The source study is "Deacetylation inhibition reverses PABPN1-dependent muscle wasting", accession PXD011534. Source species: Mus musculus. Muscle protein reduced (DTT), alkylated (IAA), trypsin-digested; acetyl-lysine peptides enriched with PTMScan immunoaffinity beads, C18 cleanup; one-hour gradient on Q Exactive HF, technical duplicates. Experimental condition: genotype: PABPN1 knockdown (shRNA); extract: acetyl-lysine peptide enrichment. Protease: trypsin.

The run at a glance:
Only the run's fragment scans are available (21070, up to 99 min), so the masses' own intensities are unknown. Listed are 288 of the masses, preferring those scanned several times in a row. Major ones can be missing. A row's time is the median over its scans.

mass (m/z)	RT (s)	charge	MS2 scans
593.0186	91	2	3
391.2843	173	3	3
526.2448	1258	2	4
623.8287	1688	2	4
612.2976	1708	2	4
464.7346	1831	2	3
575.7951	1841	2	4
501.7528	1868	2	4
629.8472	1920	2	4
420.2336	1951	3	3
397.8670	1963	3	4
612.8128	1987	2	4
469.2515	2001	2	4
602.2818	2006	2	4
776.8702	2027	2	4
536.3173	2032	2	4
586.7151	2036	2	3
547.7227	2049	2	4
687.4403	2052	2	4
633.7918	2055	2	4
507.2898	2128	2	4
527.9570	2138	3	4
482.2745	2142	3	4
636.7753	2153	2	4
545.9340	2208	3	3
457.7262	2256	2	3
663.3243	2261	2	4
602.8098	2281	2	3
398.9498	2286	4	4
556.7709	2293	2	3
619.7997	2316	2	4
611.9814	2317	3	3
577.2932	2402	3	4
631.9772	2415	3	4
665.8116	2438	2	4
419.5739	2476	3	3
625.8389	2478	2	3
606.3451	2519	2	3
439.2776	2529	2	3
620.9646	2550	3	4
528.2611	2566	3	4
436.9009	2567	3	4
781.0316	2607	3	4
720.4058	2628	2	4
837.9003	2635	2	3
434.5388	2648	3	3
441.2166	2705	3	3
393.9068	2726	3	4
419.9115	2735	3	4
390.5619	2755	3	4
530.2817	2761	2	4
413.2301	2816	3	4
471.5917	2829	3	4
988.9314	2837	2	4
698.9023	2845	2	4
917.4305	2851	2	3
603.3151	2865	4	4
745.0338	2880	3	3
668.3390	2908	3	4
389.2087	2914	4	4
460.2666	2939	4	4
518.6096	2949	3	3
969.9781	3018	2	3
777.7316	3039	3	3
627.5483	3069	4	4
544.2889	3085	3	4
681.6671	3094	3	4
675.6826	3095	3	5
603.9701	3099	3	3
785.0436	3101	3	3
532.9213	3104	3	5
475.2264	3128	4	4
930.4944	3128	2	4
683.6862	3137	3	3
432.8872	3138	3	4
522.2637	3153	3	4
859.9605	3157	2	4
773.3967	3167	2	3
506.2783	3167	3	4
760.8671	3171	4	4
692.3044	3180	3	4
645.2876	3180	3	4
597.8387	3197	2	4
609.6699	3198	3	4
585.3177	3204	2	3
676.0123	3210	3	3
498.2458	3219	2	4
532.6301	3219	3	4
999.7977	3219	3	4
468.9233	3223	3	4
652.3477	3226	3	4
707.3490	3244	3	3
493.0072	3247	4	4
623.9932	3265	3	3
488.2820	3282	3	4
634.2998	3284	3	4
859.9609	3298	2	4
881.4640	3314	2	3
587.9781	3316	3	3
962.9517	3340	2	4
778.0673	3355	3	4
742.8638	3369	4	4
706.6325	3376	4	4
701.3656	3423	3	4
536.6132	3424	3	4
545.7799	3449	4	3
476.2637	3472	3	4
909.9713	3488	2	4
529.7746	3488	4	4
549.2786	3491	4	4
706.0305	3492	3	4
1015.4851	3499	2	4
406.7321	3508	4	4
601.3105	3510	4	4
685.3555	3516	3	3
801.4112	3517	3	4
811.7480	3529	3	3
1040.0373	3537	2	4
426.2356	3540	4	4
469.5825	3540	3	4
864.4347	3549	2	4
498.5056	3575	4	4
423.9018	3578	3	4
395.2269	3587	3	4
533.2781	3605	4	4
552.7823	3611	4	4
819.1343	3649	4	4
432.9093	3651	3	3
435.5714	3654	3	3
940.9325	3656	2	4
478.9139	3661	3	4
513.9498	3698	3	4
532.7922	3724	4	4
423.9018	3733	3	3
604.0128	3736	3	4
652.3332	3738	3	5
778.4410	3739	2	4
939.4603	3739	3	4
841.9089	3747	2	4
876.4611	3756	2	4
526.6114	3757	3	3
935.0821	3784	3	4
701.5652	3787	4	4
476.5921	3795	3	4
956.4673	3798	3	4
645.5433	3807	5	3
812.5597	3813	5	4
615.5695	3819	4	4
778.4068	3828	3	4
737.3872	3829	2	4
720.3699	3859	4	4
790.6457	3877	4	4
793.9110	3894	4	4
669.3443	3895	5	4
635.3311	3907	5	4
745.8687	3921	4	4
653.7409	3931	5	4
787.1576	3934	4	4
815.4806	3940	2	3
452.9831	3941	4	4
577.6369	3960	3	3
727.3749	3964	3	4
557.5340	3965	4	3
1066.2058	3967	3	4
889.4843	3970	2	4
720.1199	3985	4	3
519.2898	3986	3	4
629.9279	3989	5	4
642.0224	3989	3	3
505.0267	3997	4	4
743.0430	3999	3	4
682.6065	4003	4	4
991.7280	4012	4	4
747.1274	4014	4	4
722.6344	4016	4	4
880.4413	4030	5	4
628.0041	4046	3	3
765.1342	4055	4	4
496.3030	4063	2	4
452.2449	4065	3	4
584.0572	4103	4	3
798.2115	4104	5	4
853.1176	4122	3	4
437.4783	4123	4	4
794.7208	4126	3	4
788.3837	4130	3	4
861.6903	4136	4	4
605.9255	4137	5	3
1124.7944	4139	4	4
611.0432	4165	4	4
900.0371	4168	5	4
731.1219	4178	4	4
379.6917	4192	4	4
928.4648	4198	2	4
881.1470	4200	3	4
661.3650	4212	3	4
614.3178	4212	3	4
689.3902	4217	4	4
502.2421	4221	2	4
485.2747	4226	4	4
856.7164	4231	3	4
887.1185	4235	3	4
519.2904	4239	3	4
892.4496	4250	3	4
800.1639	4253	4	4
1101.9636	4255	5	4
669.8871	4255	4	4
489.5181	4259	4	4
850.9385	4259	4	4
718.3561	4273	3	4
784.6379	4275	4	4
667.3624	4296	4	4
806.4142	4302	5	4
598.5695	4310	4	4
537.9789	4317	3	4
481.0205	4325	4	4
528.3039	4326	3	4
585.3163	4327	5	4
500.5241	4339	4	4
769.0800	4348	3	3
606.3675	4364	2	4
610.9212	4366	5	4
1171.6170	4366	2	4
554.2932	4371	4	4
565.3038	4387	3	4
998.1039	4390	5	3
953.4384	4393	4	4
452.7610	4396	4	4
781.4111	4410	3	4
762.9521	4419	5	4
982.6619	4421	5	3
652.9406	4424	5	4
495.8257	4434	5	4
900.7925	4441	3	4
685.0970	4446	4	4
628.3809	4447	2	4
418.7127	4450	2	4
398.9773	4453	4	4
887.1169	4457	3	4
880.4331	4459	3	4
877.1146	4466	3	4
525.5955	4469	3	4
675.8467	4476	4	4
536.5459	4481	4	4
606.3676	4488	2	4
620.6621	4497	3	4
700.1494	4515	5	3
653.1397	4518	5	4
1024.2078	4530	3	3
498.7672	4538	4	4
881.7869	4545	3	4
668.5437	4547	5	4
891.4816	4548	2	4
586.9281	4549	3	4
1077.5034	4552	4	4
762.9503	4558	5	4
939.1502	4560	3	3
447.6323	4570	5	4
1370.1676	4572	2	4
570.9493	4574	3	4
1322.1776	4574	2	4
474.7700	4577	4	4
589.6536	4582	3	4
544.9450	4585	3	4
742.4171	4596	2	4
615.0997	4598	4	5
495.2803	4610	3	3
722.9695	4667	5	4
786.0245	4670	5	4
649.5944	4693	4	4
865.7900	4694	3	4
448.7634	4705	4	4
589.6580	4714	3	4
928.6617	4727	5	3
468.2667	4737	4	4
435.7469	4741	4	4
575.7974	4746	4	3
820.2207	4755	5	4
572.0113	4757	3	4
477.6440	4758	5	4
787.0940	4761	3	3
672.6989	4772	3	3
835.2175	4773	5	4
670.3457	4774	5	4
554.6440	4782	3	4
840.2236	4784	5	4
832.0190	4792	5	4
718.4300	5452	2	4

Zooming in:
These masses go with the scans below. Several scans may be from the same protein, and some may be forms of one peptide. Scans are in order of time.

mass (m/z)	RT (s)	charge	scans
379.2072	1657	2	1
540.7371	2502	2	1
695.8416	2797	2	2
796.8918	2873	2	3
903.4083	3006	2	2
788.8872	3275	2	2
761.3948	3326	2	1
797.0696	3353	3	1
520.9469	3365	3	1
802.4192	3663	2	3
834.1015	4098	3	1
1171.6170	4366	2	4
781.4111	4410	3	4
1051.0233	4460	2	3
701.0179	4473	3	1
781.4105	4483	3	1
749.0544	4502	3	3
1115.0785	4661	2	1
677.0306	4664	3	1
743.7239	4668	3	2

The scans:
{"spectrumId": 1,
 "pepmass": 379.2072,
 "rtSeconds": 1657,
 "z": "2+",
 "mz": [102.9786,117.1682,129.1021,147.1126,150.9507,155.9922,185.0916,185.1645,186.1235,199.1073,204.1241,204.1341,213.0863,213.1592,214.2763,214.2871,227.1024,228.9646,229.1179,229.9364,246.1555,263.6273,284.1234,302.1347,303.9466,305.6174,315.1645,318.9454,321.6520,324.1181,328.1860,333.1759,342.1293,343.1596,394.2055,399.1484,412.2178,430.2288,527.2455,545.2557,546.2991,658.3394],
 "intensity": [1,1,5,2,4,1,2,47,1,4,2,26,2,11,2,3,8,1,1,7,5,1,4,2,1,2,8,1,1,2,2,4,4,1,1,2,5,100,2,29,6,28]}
First choice: VLDPEGK
Est. probability: 99%
Next best: none found
Fragment assignments: {"y4": 430.2288, "a2": 185.1645, "y5": 545.2557, "y6": 658.3394, "y2": 204.1341, "b2": 213.1592, "int(PE)": 227.1024, "y3-H2O": 315.1645, "y4-H2O": 412.2178, "y1-H2O": 129.1021, "y3": 333.1759, "int(DPE)": 342.1293, "int(PEG)": 284.1234, "int(PE-CO)": 199.1073, "int(DPE-H2O)": 324.1181, "int(DP)": 213.0863, "y5-H2O": 527.2455, "b3": 328.1860, "int(DPEG)": 399.1484, "y1": 147.1126, "int(DP-CO)": 185.0916, "y2-H2O": 186.1235, "int(LD)": 229.1179}

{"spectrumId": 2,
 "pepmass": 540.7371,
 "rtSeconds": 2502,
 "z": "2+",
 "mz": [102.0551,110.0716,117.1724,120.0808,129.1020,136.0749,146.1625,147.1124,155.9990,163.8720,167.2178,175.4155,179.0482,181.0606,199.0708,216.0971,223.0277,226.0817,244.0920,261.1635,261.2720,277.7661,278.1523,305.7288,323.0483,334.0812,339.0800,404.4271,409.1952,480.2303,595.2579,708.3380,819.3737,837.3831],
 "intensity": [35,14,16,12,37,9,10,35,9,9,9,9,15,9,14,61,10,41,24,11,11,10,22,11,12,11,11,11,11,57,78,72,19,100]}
First choice: NEELDAMMK
Est. probability: 99%
Next best: none found
Fragment assignments: {"y7": 837.3831, "y5": 595.2579, "y6": 708.3380, "a2": 216.0971, "y4": 480.2303, "b2-H2O": 226.0817, "y1-H2O": 129.1020, "y1": 147.1124, "imm E": 102.0551, "b2": 244.0920, "y2": 278.1523, "y7-H2O": 819.3737, "y3": 409.1952}

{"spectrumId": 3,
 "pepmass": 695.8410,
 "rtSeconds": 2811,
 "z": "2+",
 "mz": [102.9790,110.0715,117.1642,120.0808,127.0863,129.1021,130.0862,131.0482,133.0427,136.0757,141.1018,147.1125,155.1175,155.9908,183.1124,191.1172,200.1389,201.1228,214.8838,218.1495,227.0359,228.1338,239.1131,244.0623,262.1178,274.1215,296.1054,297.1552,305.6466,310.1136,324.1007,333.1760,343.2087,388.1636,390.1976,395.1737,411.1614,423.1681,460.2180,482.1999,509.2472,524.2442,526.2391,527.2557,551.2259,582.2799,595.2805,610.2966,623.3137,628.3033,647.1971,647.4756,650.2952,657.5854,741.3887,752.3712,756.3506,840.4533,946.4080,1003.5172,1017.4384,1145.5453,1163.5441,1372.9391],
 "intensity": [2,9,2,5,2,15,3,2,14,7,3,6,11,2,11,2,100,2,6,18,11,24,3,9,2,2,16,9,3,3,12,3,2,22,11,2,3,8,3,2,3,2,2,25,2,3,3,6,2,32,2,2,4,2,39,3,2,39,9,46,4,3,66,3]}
First choice: NIC[Carbamidomethyl]YVITHGDAK
Est. probability: 99%
Next best: none found
Fragment assignments: {"a2": 200.1389, "y10": 1163.5441, "y9": 1003.5172, "y7": 741.3887, "y8": 840.4533, "y6": 628.3033, "y5": 527.2557, "b2": 228.1338, "b3": 388.1636, "y2": 218.1495, "int(C[Carbamidomethyl]Y-CO)": 296.1054, "y1-H2O": 129.1021, "imm C(cam)": 133.0427, "int(C[Carbamidomethyl]Y)": 324.1007, "y4": 390.1976, "imm H": 110.0715, "int(C[Carbamidomethyl]YV)": 423.1681, "imm Y": 136.0757, "y1": 147.1125, "y6-H2O": 610.2966, "b5": 650.2952, "y6-H2O(2+)": 305.6466, "int(HGD)": 310.1136, "y1-NH3": 130.0862, "y10-H2O": 1145.5453, "y5-H2O": 509.2472, "int(THGD)": 411.1614, "y10(2+)": 582.2799, "int(TH)": 239.1131, "y3": 333.1760, "b4": 551.2259, "int(IC[Carbamidomethyl])": 274.1215, "y2-NH3": 201.1228}

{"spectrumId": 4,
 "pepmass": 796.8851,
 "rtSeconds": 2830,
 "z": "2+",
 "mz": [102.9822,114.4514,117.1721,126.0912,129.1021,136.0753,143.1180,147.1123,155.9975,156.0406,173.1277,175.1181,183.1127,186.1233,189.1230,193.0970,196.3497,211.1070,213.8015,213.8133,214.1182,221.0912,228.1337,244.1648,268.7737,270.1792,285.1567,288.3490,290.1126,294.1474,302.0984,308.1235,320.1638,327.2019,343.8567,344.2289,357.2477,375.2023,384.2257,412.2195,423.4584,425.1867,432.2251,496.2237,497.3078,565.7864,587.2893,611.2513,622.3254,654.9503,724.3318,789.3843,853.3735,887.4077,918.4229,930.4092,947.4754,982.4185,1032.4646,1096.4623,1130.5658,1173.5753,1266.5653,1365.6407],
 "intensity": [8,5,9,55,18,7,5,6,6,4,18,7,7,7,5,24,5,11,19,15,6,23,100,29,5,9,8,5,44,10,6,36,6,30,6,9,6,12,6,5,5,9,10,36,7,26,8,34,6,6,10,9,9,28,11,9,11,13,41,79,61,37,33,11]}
First choice: LNVK[Acetyl]NEELDAMM[Oxidation]K
Est. probability: 95%
Next best: none found
Fragment assignments: {"b2": 228.1337, "y9": 1096.4623, "imm K(ac)-NH3": 126.0912, "y9-CH4SO": 1032.4646, "y4": 496.2237, "y5": 611.2513, "y10": 1266.5653, "b3": 327.2019, "y1-H2O": 129.1021, "y8": 982.4185, "b2-NH3": 211.1070, "y11": 1365.6407, "y8-CH4SO": 918.4229, "y2": 294.1474, "y4-CH4SO": 432.2251, "y6": 724.3318, "y3": 425.1867, "y7-CH4SO": 789.3843, "y7": 853.3735, "b4": 497.3078, "int(NVK[Acetyl])": 384.2257, "y1": 147.1123, "imm K(ac)": 143.1180}

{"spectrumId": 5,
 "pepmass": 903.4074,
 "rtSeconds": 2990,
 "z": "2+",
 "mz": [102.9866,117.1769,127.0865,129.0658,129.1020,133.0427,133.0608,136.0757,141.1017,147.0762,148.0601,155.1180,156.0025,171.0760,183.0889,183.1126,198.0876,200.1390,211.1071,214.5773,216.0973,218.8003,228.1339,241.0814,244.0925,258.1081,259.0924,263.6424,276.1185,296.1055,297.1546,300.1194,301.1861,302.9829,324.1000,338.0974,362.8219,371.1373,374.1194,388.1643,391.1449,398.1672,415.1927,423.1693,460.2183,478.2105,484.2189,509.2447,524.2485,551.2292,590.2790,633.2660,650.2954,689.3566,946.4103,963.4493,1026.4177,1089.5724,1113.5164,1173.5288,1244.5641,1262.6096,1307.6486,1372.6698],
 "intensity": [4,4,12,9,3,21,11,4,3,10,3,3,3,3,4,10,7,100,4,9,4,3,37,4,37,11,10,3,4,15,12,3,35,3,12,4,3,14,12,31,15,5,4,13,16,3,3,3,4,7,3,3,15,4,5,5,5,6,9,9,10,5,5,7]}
First choice: NIC[Carbamidomethyl]YVITHGDAK[Acetyl]DQE isolated at M+1
Est. probability: 99%
Next best: none found
Fragment assignments: {"a2": 200.1390, "b2": 228.1339, "int(DQ)": 244.0925, "b3": 388.1643, "imm C(cam)": 133.0427, "y3": 391.1449, "int(C[Carbamidomethyl]Y-CO)": 296.1055, "b5": 650.2954, "b3-NH3": 371.1373, "int(C[Carbamidomethyl]YV)": 423.1693, "y3-NH3": 374.1194, "int(C[Carbamidomethyl]Y)": 324.1000, "y2-H2O": 258.1081, "y2-NH3": 259.0924, "b11": 1244.5641, "b10": 1173.5288, "b4": 551.2292, "int(DQ-CO)": 216.0973, "y2": 276.1185, "imm Y": 136.0757, "b2-NH3": 211.1071, "y1": 148.0601, "b5-NH3": 633.2660}

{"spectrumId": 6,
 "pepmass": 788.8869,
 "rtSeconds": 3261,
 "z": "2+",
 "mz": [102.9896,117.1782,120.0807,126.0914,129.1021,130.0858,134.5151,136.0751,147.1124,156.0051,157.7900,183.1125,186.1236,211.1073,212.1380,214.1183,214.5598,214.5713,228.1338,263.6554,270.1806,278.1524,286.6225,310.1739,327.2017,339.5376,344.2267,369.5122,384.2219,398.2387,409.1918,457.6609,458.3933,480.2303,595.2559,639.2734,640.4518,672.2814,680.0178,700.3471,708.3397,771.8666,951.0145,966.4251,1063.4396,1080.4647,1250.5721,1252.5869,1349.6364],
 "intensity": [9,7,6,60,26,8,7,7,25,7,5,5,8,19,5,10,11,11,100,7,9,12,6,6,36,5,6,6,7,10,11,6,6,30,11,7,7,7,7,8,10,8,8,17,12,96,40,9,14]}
Compared with scan 4, this peptide measures about 16.00 Da lighter. The peaks in common include scan 4's b2, b3 and y1. Shifted by that mass: scan 4's y2 to 278.1524, y3 to 409.1918, y4 to 480.2303, y5 to 595.2559, y6 to 708.3397.
First choice: LNVK[Acetyl]NEELDAMMK
Est. probability: 99%
Next best: none found
Fragment assignments: {"b2": 228.1338, "y9": 1080.4647, "imm K(ac)-NH3": 126.0914, "y10": 1250.5721, "b3": 327.2017, "y4": 480.2303, "y1-H2O": 129.1021, "y1": 147.1124, "b2-NH3": 211.1073, "y8": 966.4251, "y11": 1349.6364, "y2": 278.1524, "y9-NH3": 1063.4396, "y5": 595.2559, "y3": 409.1918, "int(NV)": 214.1183, "y6": 708.3397, "int(VK[Acetyl])": 270.1806, "y1-NH3": 130.0858, "int(NV-CO)": 186.1236, "int(NVK[Acetyl])": 384.2219, "b3-NH3": 310.1739}

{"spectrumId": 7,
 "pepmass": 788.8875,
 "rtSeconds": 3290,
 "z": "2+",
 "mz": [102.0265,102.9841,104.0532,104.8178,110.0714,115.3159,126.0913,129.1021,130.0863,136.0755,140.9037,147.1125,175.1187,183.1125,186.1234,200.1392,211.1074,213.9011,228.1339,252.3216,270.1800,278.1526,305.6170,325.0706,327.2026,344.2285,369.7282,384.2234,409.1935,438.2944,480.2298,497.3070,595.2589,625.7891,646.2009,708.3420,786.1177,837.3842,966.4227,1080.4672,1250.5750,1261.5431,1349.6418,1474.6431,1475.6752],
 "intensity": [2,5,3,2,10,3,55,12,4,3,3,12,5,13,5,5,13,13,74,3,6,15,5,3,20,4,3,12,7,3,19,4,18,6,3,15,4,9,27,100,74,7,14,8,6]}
Same precursor as scan 6 and at about the same time. Shared peaks include scan 6's y3, y4, y5, y6, y8, y9, y10 and y11.
First choice: LNVK[Acetyl]NEELDAMMK
Est. probability: 99%
Next best: none found
Fragment assignments: {"y9": 1080.4672, "b2": 228.1339, "y10": 1250.5750, "imm K(ac)-NH3": 126.0913, "y8": 966.4227, "b3": 327.2026, "y4": 480.2298, "y5": 595.2589, "y2": 278.1526, "y6": 708.3420, "y11": 1349.6418, "b2-NH3": 211.1074, "int(NVK[Acetyl])": 384.2234, "y1-H2O": 129.1021, "y1": 147.1125, "y7": 837.3842, "y3": 409.1935, "y10(2+)": 625.7891, "int(VK[Acetyl])": 270.1800, "a2": 200.1392, "y1-NH3": 130.0863, "b4": 497.3070, "imm M": 104.0532}

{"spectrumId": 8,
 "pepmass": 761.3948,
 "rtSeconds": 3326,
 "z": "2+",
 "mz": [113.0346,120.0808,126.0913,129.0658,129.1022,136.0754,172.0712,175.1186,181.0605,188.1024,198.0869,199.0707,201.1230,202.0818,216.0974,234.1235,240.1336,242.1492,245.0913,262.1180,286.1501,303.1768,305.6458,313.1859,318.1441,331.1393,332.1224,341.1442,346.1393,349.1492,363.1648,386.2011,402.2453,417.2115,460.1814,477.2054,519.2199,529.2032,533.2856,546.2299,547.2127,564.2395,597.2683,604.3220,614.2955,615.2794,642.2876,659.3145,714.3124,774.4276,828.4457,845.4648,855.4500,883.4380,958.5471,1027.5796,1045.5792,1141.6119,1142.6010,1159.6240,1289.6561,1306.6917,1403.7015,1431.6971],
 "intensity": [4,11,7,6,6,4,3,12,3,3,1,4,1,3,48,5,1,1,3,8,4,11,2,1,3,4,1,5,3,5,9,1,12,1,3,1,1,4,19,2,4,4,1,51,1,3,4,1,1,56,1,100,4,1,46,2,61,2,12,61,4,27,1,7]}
First choice: TNFNSLAK[Acetyl]AMVQR
Est. probability: 99%
Next best: none found
Fragment assignments: {"y7": 845.4648, "y9": 1045.5792, "y10": 1159.6240, "y6": 774.4276, "y5": 604.3220, "b2": 216.0974, "y8": 958.5471, "y11": 1306.6917, "y4": 533.2856, "y3": 402.2453, "y10-NH3": 1142.6010, "y1": 175.1186, "imm F": 120.0808, "y2": 303.1768, "b3": 363.1648, "int(NF)": 262.1180, "imm K(ac)-NH3": 126.0913, "int(FNS)": 349.1492, "int(NF-CO)": 234.1235, "b2-NH3": 199.0707, "b5": 564.2395, "y11-NH3": 1289.6561, "int(FNS-H2O)": 331.1393, "y2-NH3": 286.1501, "b5-NH3": 547.2127, "a2": 188.1024, "b4-NH3": 460.1814, "b3-NH3": 346.1393, "int(NS)": 202.0818, "b5-H2O": 546.2299, "y10-H2O": 1141.6119, "b6-H2O": 659.3145, "int(AK[Acetyl])": 242.1492, "int(SL)": 201.1230, "y7-NH3": 828.4457, "int(NSLA)": 386.2011, "b4": 477.2054, "int(AK[Acetyl]A)": 313.1859, "y12-NH3": 1403.7015, "b2-H2O": 198.0869}

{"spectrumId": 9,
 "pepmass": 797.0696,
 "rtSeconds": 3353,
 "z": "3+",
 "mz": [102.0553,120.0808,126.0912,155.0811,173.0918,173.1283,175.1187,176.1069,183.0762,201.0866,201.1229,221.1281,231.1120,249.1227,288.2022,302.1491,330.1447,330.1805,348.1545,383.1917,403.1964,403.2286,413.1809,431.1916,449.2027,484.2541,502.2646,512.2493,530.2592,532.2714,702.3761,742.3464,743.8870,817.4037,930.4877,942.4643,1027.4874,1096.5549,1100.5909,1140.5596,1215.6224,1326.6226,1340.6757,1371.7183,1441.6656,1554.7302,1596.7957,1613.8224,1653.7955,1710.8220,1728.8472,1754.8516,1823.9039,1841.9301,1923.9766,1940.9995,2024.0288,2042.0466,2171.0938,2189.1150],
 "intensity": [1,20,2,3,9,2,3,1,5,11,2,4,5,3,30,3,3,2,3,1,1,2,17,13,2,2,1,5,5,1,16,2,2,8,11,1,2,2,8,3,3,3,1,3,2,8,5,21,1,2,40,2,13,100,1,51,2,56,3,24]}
First choice: EAFTVIDQNRDGIIDK[Acetyl]EDLR
Est. probability: 99%
Next best: none found
Fragment assignments: {"y15": 1841.9301, "y17": 2042.0466, "y16": 1940.9995, "y14": 1728.8472, "y2": 288.2022, "y18": 2189.1150, "y13": 1613.8224, "imm F": 120.0808, "y5": 702.3761, "b4-H2O": 431.1916, "y7": 930.4877, "b2": 201.0866, "a2": 173.0918, "y9": 1100.5909, "y6": 817.4037, "y13-NH3": 1596.7957, "int(FT-H2O)": 231.1120, "b5-H2O": 530.2592, "b2-H2O": 183.0762, "int(FT-CO)": 221.1281, "y1": 175.1187, "b3-H2O": 330.1447, "y11": 1371.7183, "int(FT)": 249.1227, "y18-H2O": 2171.0938, "b3": 348.1545, "y10": 1215.6224, "int(TV-CO)": 173.1283, "int(TV)": 201.1229, "y17-H2O": 2024.0288, "y3": 403.2286, "y14-H2O": 1710.8220, "b4": 449.2027, "imm K(ac)-NH3": 126.0912, "y16-NH3": 1923.9766, "y4": 532.2714, "a1": 102.0553}

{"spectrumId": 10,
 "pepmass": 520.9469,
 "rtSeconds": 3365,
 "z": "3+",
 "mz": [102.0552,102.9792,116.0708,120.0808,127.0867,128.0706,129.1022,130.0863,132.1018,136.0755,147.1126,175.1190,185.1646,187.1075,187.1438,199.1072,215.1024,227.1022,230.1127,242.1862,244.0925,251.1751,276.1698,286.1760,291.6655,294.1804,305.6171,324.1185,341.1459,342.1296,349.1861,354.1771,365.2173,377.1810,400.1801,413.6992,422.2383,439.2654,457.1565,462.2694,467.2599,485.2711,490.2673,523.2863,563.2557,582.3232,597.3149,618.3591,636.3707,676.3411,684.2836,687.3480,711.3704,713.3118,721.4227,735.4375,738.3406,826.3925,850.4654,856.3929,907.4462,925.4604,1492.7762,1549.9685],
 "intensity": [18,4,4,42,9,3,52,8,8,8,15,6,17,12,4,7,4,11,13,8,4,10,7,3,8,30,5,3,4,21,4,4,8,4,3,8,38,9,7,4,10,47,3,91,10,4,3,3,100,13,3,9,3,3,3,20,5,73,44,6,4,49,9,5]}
First choice: LKGADPEDVITGAFK
Est. probability: 99%
Next best: none found
Fragment assignments: {"y6": 636.3707, "y5": 523.2863, "b8": 826.3925, "y1-H2O": 129.1022, "b9": 925.4604, "b5": 485.2711, "y8": 850.4654, "imm F": 120.0808, "y4": 422.2383, "y2": 294.1804, "int(DPE)": 342.1296, "y7": 735.4375, "imm E": 102.0552, "y1": 147.1126, "int(TGA)": 230.1127, "int(DV-CO)": 187.1075, "int(PE)": 227.1022, "b5-H2O": 467.2599, "y3": 365.2173, "y1-NH3": 130.0863, "b2": 242.1862, "b8(2+)": 413.6992, "b6(2+)": 291.6655, "int(DPED)": 457.1565, "int(PE-CO)": 199.1072, "y2-H2O": 276.1698, "b6": 582.3232, "int(DV)": 215.1024, "int(GAD)": 244.0925, "b9-H2O": 907.4462, "int(GADP)": 341.1459, "int(TGAF)": 377.1810, "int(DPE-H2O)": 324.1185, "b7": 711.3704, "y6-H2O": 618.3591}

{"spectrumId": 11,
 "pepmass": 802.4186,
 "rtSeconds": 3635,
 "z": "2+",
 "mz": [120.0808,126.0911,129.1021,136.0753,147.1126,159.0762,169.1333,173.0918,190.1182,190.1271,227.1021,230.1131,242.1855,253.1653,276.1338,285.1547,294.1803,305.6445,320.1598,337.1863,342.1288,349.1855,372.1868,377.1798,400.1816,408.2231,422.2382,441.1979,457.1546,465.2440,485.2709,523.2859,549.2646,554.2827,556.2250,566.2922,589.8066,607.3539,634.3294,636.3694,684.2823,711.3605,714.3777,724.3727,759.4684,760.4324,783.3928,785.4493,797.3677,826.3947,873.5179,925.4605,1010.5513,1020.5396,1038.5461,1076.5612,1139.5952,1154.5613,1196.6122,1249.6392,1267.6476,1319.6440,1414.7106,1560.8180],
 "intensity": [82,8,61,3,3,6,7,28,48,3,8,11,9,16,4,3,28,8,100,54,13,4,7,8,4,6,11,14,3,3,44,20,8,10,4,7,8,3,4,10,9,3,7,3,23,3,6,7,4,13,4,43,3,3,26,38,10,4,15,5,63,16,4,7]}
First choice: LKGADPEDVITGAFK[Acetyl] isolated at M+1
Est. probability: 85%
Next best: none found
Fragment assignments: {"imm F": 120.0808, "b13": 1267.6476, "b5": 485.2709, "b9": 925.4605, "b10": 1038.5461, "b12": 1196.6122, "int(PEDV)": 441.1979, "b8": 826.3947, "int(DPE)": 342.1288, "int(TGA)": 230.1131, "int(PEDVI)": 554.2827, "b11": 1139.5952, "b2": 242.1855, "imm K(ac)-NH3": 126.0911, "int(TGAF)": 377.1798, "b12-H2O(2+)": 589.8066, "int(KGAD)": 372.1868, "b13-H2O": 1249.6392, "b14": 1414.7106, "b13(2+)": 634.3294, "int(GAF)": 276.1338, "b10-H2O": 1020.5396, "int(DPED)": 457.1546, "a10": 1010.5513, "b7": 711.3605}

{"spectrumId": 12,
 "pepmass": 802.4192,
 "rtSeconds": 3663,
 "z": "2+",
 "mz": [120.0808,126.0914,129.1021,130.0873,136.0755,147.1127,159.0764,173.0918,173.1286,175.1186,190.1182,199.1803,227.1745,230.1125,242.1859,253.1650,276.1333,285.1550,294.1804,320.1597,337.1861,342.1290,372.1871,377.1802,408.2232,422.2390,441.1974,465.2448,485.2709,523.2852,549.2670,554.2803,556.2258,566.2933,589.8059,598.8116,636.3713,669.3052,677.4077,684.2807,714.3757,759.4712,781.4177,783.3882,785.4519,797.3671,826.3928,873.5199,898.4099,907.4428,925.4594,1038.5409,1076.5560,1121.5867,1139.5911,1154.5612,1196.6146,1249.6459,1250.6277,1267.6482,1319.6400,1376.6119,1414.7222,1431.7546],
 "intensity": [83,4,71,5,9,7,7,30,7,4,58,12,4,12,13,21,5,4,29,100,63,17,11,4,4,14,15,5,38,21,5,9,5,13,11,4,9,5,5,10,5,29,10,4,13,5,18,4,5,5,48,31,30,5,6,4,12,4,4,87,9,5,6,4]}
First choice: LKGADPEDVITGAFK[Acetyl] isolated at M+1
Est. probability: 90%
Next best: none found
Fragment assignments: {"b13": 1267.6482, "imm F": 120.0808, "b9": 925.4594, "b5": 485.2709, "b10": 1038.5409, "b8": 826.3928, "int(DPE)": 342.1290, "int(PEDV)": 441.1974, "b2": 242.1859, "int(TGA)": 230.1125, "b12": 1196.6146, "b12-H2O(2+)": 589.8059, "int(KGAD)": 372.1871, "int(PEDVI)": 554.2803, "b14": 1414.7222, "b11": 1139.5911, "b11-H2O": 1121.5867, "b9-H2O": 907.4428, "int(GAF)": 276.1333, "b12(2+)": 598.8116, "int(TGAF)": 377.1802, "b13-H2O": 1249.6459, "imm K(ac)-NH3": 126.0914, "b13-NH3": 1250.6277}

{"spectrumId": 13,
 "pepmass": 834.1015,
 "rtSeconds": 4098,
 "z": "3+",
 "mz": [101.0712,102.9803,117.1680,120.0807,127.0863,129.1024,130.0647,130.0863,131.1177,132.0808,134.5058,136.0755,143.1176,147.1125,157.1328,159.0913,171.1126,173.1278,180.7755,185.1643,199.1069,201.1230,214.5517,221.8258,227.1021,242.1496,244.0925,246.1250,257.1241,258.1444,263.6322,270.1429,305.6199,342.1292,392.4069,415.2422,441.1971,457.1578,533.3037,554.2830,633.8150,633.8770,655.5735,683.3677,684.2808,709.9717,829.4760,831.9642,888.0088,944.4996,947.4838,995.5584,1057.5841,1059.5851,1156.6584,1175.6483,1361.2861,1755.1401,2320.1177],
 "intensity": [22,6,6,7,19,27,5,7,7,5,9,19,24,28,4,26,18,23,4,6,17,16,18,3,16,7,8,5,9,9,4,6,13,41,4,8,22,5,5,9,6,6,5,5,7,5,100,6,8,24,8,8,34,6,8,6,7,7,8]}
First choice: GADPEDVITGAFK[Acetyl]VLDPEGKGTIK isolated at M+1
Est. probability: 90%
Next best: none found
Fragment assignments: {"y8": 829.4760, "int(DPE)": 342.1292, "y10": 1057.5841, "y1": 147.1125, "y1-H2O": 129.1024, "imm K(ac)": 143.1176, "y9": 944.4996, "int(PEDV)": 441.1971, "a2": 101.0712, "y4-NH3(2+)": 201.1230, "int(PEDVI)": 554.2830, "y11": 1156.6584, "b3": 244.0925, "y8(2+)": 415.2422, "y1-NH3": 130.0863, "imm F": 120.0807, "b7": 684.2808, "int(DPED)": 457.1578}

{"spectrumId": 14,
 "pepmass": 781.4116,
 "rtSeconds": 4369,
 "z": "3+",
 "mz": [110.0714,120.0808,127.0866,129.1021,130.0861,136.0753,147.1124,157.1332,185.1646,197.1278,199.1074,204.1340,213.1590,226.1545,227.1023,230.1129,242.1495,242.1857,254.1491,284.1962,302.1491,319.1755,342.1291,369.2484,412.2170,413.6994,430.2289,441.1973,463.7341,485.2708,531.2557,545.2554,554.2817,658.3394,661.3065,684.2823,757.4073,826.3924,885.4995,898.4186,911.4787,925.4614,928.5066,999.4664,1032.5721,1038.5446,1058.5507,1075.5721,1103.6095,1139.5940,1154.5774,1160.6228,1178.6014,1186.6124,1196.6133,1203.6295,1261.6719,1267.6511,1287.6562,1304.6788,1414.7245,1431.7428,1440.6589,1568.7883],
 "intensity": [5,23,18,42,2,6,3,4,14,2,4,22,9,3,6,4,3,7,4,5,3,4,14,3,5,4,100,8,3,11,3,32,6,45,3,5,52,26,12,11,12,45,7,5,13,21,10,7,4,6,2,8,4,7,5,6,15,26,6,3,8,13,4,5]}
Relative to scan 10, the neutral mass is about 781.39 Da heavier. The peaks in common include scan 10's b2, b5, b8, b8(2+), b9 and y1. Moved by the same mass: scan 10's y2 to 1075.5721 (y9 here), y4 to 1203.6295 (y11 here), y5 to 1304.6788 (y12 here).
First choice: LKGADPEDVITGAFK[Carbamyl]VLDPEGK
Est. probability: 90%
Next best: none found
Fragment assignments: {"y4": 430.2289, "y7": 757.4073, "b9": 925.4614, "y6": 658.3394, "y1-H2O": 129.1021, "y5": 545.2554, "b8": 826.3924, "b13": 1267.6511, "imm F": 120.0808, "y2": 204.1340, "b10": 1038.5446, "int(VI-CO)": 185.1646, "int(DPE)": 342.1291, "y8-NH3": 911.4787, "b5": 485.2708, "y9-NH3": 1058.5507, "int(VI)": 213.1590, "b14": 1414.7245, "int(PEDV)": 441.1973, "y11-NH3": 1186.6124, "b2": 242.1857, "y9": 1075.5721, "y8": 928.5066, "int(PE)": 227.1023, "b11": 1139.5940, "y11": 1203.6295, "y12-NH3": 1287.6562, "int(PEDVI)": 554.2817, "b12": 1196.6133, "y4-H2O": 412.2170, "b15-NH3": 1568.7883, "int(TGA)": 230.1129, "int(PE-CO)": 199.1074, "b12-H2O": 1178.6014, "int(FK[Carbamyl])": 319.1755, "b8(2+)": 413.6994, "y1": 147.1124, "y12": 1304.6788, "y1-NH3": 130.0861}

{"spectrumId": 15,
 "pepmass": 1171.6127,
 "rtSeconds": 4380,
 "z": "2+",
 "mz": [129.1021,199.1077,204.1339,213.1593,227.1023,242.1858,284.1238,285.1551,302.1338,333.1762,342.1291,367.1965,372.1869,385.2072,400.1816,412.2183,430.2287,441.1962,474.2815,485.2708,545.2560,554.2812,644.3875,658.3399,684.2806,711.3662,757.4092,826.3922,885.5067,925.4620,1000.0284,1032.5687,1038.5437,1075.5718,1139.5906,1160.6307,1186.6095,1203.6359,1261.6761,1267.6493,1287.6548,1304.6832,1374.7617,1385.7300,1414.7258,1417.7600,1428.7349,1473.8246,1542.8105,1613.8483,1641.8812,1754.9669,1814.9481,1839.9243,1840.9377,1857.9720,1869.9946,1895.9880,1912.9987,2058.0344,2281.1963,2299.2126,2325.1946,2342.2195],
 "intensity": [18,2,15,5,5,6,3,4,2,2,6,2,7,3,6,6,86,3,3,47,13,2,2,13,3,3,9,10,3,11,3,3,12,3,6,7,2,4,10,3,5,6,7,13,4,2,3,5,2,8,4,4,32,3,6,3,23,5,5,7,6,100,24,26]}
The same neutral mass as scan 14, at another charge and at about the same time. Recurring here: scan 14's y2, y4, y5, y6, y7, y9, y11 and y12.
First choice: LKGADPEDVITGAFK[Carbamyl]VLDPEGK
Est. probability: 90%
Next best: none found
Fragment assignments: {"y4": 430.2287, "b5": 485.2708, "parent": 2342.2195, "y1-H2O": 129.1021, "y2": 204.1339, "y5": 545.2560, "y6": 658.3399, "b10": 1038.5437, "b9": 925.4620, "b8": 826.3922, "y7": 757.4092, "y15-H2O": 1613.8483, "int(KGAD)": 372.1869, "y17-NH3": 1840.9377, "b11": 1139.5906, "y12": 1304.6832, "int(DPE)": 342.1291, "b2": 242.1858, "y4-H2O": 412.2183, "b18": 1912.9987, "int(VI)": 213.1593, "b18-NH3": 1895.9880, "int(PE)": 227.1023, "y12-NH3": 1287.6548, "b14": 1414.7258, "y11": 1203.6359, "y9": 1075.5718, "b7": 711.3662, "int(ADP)": 284.1238, "b13": 1267.6493, "int(PEDV)": 441.1962, "y17": 1857.9720, "y3": 333.1762, "int(PEDVI)": 554.2812, "y13": 1417.7600, "int(PE-CO)": 199.1077, "y11-NH3": 1186.6095}

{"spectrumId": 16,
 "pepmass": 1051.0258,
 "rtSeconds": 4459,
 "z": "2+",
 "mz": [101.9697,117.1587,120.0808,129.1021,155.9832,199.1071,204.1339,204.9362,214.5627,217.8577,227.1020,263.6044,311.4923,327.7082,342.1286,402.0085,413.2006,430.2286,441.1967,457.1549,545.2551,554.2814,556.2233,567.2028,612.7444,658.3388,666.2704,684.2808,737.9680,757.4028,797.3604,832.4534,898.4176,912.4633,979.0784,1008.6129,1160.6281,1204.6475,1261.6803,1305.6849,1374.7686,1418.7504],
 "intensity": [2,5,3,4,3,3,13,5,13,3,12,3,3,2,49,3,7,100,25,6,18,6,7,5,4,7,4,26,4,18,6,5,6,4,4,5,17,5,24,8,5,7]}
First choice: GADPEDVITGAFK[Acetyl]VLDPEGK isolated at M+1
Est. probability: 90%
Next best: none found
Fragment assignments: {"y4": 430.2286, "int(DPE)": 342.1286, "b7": 684.2808, "int(PEDV)": 441.1967, "y7": 757.4028, "y5": 545.2551, "y2": 204.1339, "int(PE)": 227.1020, "y6": 658.3388, "y4-NH3": 413.2006, "int(DPED)": 457.1549, "int(PEDVI)": 554.2814, "b9": 898.4176, "b8": 797.3604, "b6-H2O": 567.2028, "y1-H2O": 129.1021, "b7-H2O": 666.2704, "int(PE-CO)": 199.1071, "imm F": 120.0808}

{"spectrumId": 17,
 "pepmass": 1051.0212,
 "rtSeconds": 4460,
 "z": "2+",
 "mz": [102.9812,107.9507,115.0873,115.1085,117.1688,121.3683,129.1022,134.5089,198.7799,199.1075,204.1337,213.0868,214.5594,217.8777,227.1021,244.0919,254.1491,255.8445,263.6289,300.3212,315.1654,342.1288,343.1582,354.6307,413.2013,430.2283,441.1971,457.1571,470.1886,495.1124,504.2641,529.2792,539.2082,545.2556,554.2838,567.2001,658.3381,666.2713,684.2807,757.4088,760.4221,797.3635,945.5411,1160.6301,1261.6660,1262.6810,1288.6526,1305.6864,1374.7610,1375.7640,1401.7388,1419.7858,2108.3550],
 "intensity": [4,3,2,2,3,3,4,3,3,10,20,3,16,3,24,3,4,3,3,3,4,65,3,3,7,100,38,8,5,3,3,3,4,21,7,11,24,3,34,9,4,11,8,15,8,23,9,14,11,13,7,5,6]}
First choice: GADPEDVITGAFK[Acetyl]VLDPEGK isolated at M+1
Est. probability: 90%
Next best: none found
Fragment assignments: {"y4": 430.2283, "int(DPE)": 342.1288, "int(PEDV)": 441.1971, "b7": 684.2807, "y6": 658.3381, "int(PE)": 227.1021, "y5": 545.2556, "y2": 204.1337, "b6-H2O": 567.2001, "b8": 797.3635, "int(PE-CO)": 199.1075, "y7": 757.4088, "int(DPED)": 457.1571, "y4-NH3": 413.2013, "int(PEDVI)": 554.2838, "b5": 470.1886, "y1-H2O": 129.1022, "y3-H2O": 315.1654, "b3": 244.0919, "b7-H2O": 666.2713, "int(DP)": 213.0868}

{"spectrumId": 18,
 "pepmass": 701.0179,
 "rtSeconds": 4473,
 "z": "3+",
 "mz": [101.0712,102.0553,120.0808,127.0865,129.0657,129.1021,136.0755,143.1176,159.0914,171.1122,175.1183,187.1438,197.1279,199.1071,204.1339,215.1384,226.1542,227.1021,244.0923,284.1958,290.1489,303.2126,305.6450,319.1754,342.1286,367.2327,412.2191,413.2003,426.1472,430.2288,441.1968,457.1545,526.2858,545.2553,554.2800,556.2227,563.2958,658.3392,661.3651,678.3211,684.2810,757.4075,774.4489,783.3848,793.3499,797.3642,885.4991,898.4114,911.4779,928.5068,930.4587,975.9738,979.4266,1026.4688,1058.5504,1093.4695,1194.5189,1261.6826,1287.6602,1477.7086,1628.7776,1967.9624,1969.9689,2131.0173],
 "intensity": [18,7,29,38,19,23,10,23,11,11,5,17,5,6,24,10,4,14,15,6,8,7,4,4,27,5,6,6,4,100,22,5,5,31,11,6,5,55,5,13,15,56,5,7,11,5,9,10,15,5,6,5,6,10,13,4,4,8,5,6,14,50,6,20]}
Against scan 15, this peptide measures about 241.18 Da lighter. The peaks in common include scan 15's y2, y4, y5, y6 and y7. Shifted by that mass: that scan's b5 to 244.0923 (b3 here), b9 to 684.2810 (b7 here), b10 to 797.3642 (b8 here), b11 to 898.4114 (b9 here), b13 to 1026.4688 (b11 here).
First choice: GADPEDVITGAFK[Carbamyl]VLDPEGK
Est. probability: 90%
Next best: none found
Fragment assignments: {"y4": 430.2288, "y7": 757.4075, "y6": 658.3392, "y5": 545.2553, "imm F": 120.0808, "int(DPE)": 342.1286, "y2": 204.1339, "y1-H2O": 129.1021, "int(PEDV)": 441.1968, "b2": 129.0657, "a2": 101.0712, "int(IT-CO)": 187.1438, "b7": 684.2810, "y8-NH3": 911.4779, "b3": 244.0923, "int(PE)": 227.1021, "y9-NH3": 1058.5504, "int(PEDVI)": 554.2800, "b9": 898.4114, "int(IT)": 215.1384, "b11": 1026.4688, "imm E": 102.0553, "int(PE-CO)": 199.1071, "y4-NH3": 413.2003, "y4-H2O": 412.2191, "y12-NH3": 1287.6602, "b8": 797.3642, "int(DPED)": 457.1545, "int(IT-H2O)": 197.1279, "y8": 928.5068, "int(FK[Carbamyl])": 319.1754}

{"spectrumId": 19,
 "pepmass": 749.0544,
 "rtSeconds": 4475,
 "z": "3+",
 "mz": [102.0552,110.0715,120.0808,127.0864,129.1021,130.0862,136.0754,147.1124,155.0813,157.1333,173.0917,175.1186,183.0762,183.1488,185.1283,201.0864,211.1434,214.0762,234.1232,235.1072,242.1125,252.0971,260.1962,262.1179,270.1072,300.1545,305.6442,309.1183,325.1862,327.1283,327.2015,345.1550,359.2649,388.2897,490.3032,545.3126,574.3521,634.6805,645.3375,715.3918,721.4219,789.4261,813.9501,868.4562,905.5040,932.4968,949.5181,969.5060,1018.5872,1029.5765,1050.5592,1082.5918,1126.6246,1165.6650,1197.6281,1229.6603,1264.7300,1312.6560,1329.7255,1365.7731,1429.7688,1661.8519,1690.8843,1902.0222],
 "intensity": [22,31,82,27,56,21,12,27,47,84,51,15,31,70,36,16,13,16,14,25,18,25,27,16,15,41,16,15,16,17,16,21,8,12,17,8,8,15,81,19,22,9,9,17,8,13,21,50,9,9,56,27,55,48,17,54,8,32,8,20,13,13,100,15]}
First choice: EASGPINFTVFLTM[Oxidation]FGEKLK
Est. probability: 99%
Next best: none found
Fragment assignments: {"y14": 1690.8843, "imm F": 120.0808, "y1-H2O": 129.1021, "y10": 1229.6603, "a2": 173.0917, "y8": 969.5060, "y10-CH4SO": 1165.6650, "b2-H2O": 183.0762, "y1": 147.1124, "y9": 1082.5918, "y2": 260.1962, "y6": 721.4219, "a1": 102.0552, "y1-NH3": 130.0862, "y12-CH4SO": 1365.7731, "y12(2+)": 715.3918, "int(SGP)": 242.1125, "y7": 868.4562, "b4-H2O": 327.1283, "int(PIN)": 325.1862, "b2": 201.0864, "b3-H2O": 270.1072, "y12": 1429.7688, "y3": 388.2897, "y9-CH4SO": 1018.5872, "y11-CH4SO": 1264.7300, "y8-CH4SO": 905.5040, "y5": 574.3521}

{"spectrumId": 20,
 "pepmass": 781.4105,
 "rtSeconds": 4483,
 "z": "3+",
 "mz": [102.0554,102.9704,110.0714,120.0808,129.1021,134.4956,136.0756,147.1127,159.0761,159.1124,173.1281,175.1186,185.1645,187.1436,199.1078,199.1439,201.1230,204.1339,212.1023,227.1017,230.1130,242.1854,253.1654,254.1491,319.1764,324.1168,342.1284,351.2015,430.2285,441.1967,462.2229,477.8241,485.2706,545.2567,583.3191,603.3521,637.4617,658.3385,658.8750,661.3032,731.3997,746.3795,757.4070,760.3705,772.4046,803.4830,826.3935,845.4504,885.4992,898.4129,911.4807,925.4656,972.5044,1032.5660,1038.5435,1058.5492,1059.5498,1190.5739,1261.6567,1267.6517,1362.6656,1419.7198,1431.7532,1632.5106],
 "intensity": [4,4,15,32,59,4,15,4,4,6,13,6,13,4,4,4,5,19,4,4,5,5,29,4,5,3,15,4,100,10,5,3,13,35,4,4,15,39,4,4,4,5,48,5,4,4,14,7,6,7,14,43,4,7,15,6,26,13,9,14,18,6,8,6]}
First choice: LKGADPEDVITGAFK[Acetyl]VLDPEGK isolated at M+1
Est. probability: 99%
Next best: none found
Fragment assignments: {"y4": 430.2285, "y1-H2O": 129.1021, "y7": 757.4070, "b9": 925.4656, "y6": 658.3385, "y5": 545.2567, "imm F": 120.0808, "y2": 204.1339, "int(DPE)": 342.1284, "b10": 1038.5435, "b8": 826.3935, "b13": 1267.6517, "b5": 485.2706, "int(PEDV)": 441.1967, "b2": 242.1854, "int(TGA)": 230.1130, "imm E": 102.0554, "int(TGA-H2O)": 212.1023, "int(PE-CO)": 199.1078, "y1": 147.1127, "int(TG)": 159.0761, "int(PE)": 227.1017, "int(DPE-H2O)": 324.1168}

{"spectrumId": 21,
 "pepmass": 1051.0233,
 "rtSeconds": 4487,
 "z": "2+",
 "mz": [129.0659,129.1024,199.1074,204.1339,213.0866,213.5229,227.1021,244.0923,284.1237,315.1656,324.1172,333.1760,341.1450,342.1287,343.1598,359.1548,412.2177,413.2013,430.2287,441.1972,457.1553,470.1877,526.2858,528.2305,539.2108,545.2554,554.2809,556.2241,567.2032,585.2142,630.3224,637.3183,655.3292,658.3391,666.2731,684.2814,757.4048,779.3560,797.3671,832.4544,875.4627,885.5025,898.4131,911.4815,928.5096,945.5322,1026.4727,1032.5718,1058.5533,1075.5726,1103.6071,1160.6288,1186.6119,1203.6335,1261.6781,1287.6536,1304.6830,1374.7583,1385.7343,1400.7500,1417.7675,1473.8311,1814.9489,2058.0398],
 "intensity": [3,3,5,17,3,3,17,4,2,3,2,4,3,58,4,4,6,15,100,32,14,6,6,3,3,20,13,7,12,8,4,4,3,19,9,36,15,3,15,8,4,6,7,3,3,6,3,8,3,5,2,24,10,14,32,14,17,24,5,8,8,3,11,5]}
The same neutral mass as scan 18, in a different charge state and at about the same time. Recurring here: that scan's b9, b11, y2, y4, y5, y6, y7 and y8.
First choice: GADPEDVITGAFK[Carbamyl]VLDPEGK
Est. probability: 90%
Next best: none found
Fragment assignments: {"y4": 430.2287, "int(DPE)": 342.1287, "b7": 684.2814, "int(PEDV)": 441.1972, "y5": 545.2554, "y6": 658.3391, "y2": 204.1339, "int(PE)": 227.1021, "y12": 1304.6830, "y7": 757.4048, "b8": 797.3671, "y4-NH3": 413.2013, "y12-NH3": 1287.6536, "int(DPED)": 457.1553, "y11": 1203.6335, "int(PEDVI)": 554.2809, "b6-H2O": 567.2032, "y11-NH3": 1186.6119, "b7-H2O": 666.2731, "y13-NH3": 1400.7500, "y13": 1417.7675, "b6": 585.2142, "b9": 898.4131, "y4-H2O": 412.2177, "b5": 470.1877, "y9": 1075.5726, "int(PE-CO)": 199.1074, "b3": 244.0923, "y3": 333.1760, "y9-NH3": 1058.5533, "y8": 928.5096, "b2": 129.0659, "int(PEDVIT)": 655.3292, "int(DP)": 213.0866, "b4": 341.1450, "y8-NH3": 911.4815, "y1-H2O": 129.1024, "y3-H2O": 315.1656, "b8-H2O": 779.3560, "b11": 1026.4727, "y5-NH3": 528.2305, "int(DPE-H2O)": 324.1172, "int(ADP)": 284.1237}

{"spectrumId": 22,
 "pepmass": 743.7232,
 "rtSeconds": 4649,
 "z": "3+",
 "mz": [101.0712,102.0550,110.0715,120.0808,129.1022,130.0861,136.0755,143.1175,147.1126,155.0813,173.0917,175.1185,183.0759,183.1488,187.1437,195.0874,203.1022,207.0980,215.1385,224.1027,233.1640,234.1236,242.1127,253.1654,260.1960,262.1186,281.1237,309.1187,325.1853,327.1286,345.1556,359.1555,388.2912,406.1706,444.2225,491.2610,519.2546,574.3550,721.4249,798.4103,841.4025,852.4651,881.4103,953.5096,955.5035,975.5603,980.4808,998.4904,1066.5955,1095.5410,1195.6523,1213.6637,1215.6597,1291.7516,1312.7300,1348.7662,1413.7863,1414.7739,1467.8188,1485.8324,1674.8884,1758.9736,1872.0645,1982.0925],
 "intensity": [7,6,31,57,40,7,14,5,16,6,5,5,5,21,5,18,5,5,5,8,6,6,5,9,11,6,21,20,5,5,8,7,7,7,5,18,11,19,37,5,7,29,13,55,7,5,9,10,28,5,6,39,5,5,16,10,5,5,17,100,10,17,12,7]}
Compared with scan 19, this peptide measures about 15.99 Da lighter. Recurring here: scan 19's y1, y2, y3, y5 and y6. Shifted by that mass: scan 19's y7 to 852.4651, y8 to 953.5096, y9 to 1066.5955, y10 to 1213.6637, y12 to 1413.7863.
First choice: EASGPINFTVFLTMFGEKLK
Est. probability: 99%
Next best: none found
Fragment assignments: {"imm F": 120.0808, "y8": 953.5096, "y1-H2O": 129.1022, "y10": 1213.6637, "y6": 721.4249, "y7": 852.4651, "y9": 1066.5955, "y5": 574.3550, "y1": 147.1126, "y11": 1312.7300, "y2": 260.1960, "b10-H2O": 998.4904, "y14": 1674.8884, "int(SGP-H2O)": 224.1027, "y3": 388.2912, "y1-NH3": 130.0861, "int(NF)": 262.1186, "int(NF-CO)": 234.1236, "int(GP)": 155.0813, "a1": 102.0550, "y10-H2O": 1195.6523, "int(PIN)": 325.1853, "int(LT)": 215.1385, "a2": 173.0917, "b4-H2O": 327.1286, "int(SGP)": 242.1127, "int(LT-CO)": 187.1437, "b2-H2O": 183.0759, "y12": 1413.7863}

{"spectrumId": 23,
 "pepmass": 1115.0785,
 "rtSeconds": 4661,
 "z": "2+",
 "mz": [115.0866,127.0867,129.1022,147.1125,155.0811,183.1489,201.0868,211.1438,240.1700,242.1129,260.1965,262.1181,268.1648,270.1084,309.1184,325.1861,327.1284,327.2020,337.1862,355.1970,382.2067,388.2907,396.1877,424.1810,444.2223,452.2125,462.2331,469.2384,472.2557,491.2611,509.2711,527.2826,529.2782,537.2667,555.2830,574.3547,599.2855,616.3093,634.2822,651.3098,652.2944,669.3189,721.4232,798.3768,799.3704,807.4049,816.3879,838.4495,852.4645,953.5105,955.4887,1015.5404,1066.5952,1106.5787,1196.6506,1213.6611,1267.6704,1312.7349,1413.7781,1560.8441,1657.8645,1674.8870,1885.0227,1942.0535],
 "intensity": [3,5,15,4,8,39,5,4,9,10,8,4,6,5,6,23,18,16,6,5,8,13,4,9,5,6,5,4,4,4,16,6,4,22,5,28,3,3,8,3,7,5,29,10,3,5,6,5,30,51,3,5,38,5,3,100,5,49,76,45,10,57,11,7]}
The same neutral mass as scan 22, in a different charge state and at about the same time. Shared peaks include that scan's y6, y7, y8, y9, y10, y11, y12 and y14.
First choice: EASGPINFTVFLTMFGEKLK
Est. probability: 99%
Next best: none found
Fragment assignments: {"y10": 1213.6611, "y12": 1413.7781, "y14": 1674.8870, "y8": 953.5105, "y11": 1312.7349, "y13": 1560.8441, "int(PI-CO)": 183.1489, "y9": 1066.5952, "y7": 852.4645, "y6": 721.4232, "y5": 574.3547, "int(PIN)": 325.1861, "b6-H2O": 537.2667, "b4-H2O": 327.1284, "y1-H2O": 129.1022, "y3": 388.2907, "y16": 1885.0227, "b8-H2O": 798.3768, "y14-NH3": 1657.8645, "int(SGP)": 242.1129, "b5-H2O": 424.1810, "int(GP)": 155.0811, "y2": 260.1965, "int(GPIN)": 382.2067, "y17": 1942.0535, "b7-NH3": 652.2944, "int(GPI)": 268.1648, "b8": 816.3879, "int(NFTV)": 462.2331, "int(SGPI)": 355.1970, "int(GP-CO)": 127.0867, "parent-NH3(2+)": 1106.5787, "b7": 669.3189, "b3-H2O": 270.1084, "b2": 201.0868, "int(PI)": 211.1438, "int(NF)": 262.1181, "int(PINF)": 472.2557, "y1": 147.1125, "b7-H2O": 651.3098}

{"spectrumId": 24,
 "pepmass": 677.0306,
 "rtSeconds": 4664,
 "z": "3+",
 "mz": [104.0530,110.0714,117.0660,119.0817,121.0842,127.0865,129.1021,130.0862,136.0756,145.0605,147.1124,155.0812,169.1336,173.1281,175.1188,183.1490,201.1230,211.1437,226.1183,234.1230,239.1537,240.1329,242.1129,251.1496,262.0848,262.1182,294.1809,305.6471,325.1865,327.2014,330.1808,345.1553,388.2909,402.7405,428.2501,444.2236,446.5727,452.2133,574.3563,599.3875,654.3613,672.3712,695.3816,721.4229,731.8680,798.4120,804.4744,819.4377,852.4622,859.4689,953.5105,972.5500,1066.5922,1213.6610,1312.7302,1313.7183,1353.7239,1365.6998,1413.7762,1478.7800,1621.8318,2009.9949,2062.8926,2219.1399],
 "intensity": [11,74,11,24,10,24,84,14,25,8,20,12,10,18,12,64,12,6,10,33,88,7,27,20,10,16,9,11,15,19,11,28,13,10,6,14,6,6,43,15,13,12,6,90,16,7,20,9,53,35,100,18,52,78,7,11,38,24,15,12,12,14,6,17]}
Against scan 23, the neutral mass is about 200.07 Da lighter. Shared peaks include that scan's y5, y6, y7, y8, y9, y10, y11 and y12.
First choice: SGPINFTVFLTMFGEKLK
Est. probability: 99%
Next best: none found
Fragment assignments: {"y8": 953.5105, "y6": 721.4229, "y1-H2O": 129.1021, "y10": 1213.6610, "y7": 852.4622, "y9": 1066.5922, "y5": 574.3563, "b3": 242.1129, "y1": 147.1124, "y12": 1413.7762, "int(PIN)": 325.1865, "y1-NH3": 130.0862, "y3": 388.2909, "int(PINFTV)": 672.3712, "a2": 117.0660, "imm M": 104.0530, "b2": 145.0605, "b8-H2O": 798.4120, "y11": 1312.7302, "b5-NH3": 452.2133, "int(GEKL)": 428.2501}

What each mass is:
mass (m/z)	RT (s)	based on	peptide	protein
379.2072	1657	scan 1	VLDPEGK	Myl11 (or a close relative)
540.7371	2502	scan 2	NEELDAMMK	Myl11
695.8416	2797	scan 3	NIC[Carbamidomethyl]YVITHGDAK	Myl11
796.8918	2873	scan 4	LNVK[Acetyl]NEELDAMM[Oxidation]K	Myl11
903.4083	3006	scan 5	NIC[Carbamidomethyl]YVITHGDAK[Acetyl]DQE isolated at M+1	Myl11
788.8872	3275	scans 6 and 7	LNVK[Acetyl]NEELDAMMK	Myl11
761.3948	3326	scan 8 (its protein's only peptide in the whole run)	TNFNSLAK[Acetyl]AMVQR	Abhd11 (rests on one peptide)
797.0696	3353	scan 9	EAFTVIDQNRDGIIDK[Acetyl]EDLR	Myl11
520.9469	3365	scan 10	LKGADPEDVITGAFK	Myl11
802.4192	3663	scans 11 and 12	LKGADPEDVITGAFK[Acetyl] isolated at M+1	Myl11
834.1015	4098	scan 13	GADPEDVITGAFK[Acetyl]VLDPEGKGTIK isolated at M+1	Myl11
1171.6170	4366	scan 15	LKGADPEDVITGAFK[Carbamyl]VLDPEGK	Myl11
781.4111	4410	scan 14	LKGADPEDVITGAFK[Carbamyl]VLDPEGK	Myl11
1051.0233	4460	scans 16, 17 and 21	GADPEDVITGAFK[Carbamyl]VLDPEGK	Myl11
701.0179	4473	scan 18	GADPEDVITGAFK[Carbamyl]VLDPEGK	Myl11
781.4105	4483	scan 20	LKGADPEDVITGAFK[Acetyl]VLDPEGK isolated at M+1	Myl11
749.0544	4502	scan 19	EASGPINFTVFLTM[Oxidation]FGEKLK	Myl11
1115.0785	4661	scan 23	EASGPINFTVFLTMFGEKLK	Myl11
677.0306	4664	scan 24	SGPINFTVFLTMFGEKLK	Myl11
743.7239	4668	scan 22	EASGPINFTVFLTMFGEKLK	Myl11

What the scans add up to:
- Scans 1, 2, 3, 4, 5, 6, 7, 9, 10, 11, 12, 13, 14, 15, 16, 17, 18, 19, 20, 21, 22, 23 and 24: 12 peptides of Myosin regulatory light chain 11 (Myl11, P97457). These scans cover residues 32-51, 60-116 and 155-169 of its 169 residues. 1 of the peptides could also come from a close relative.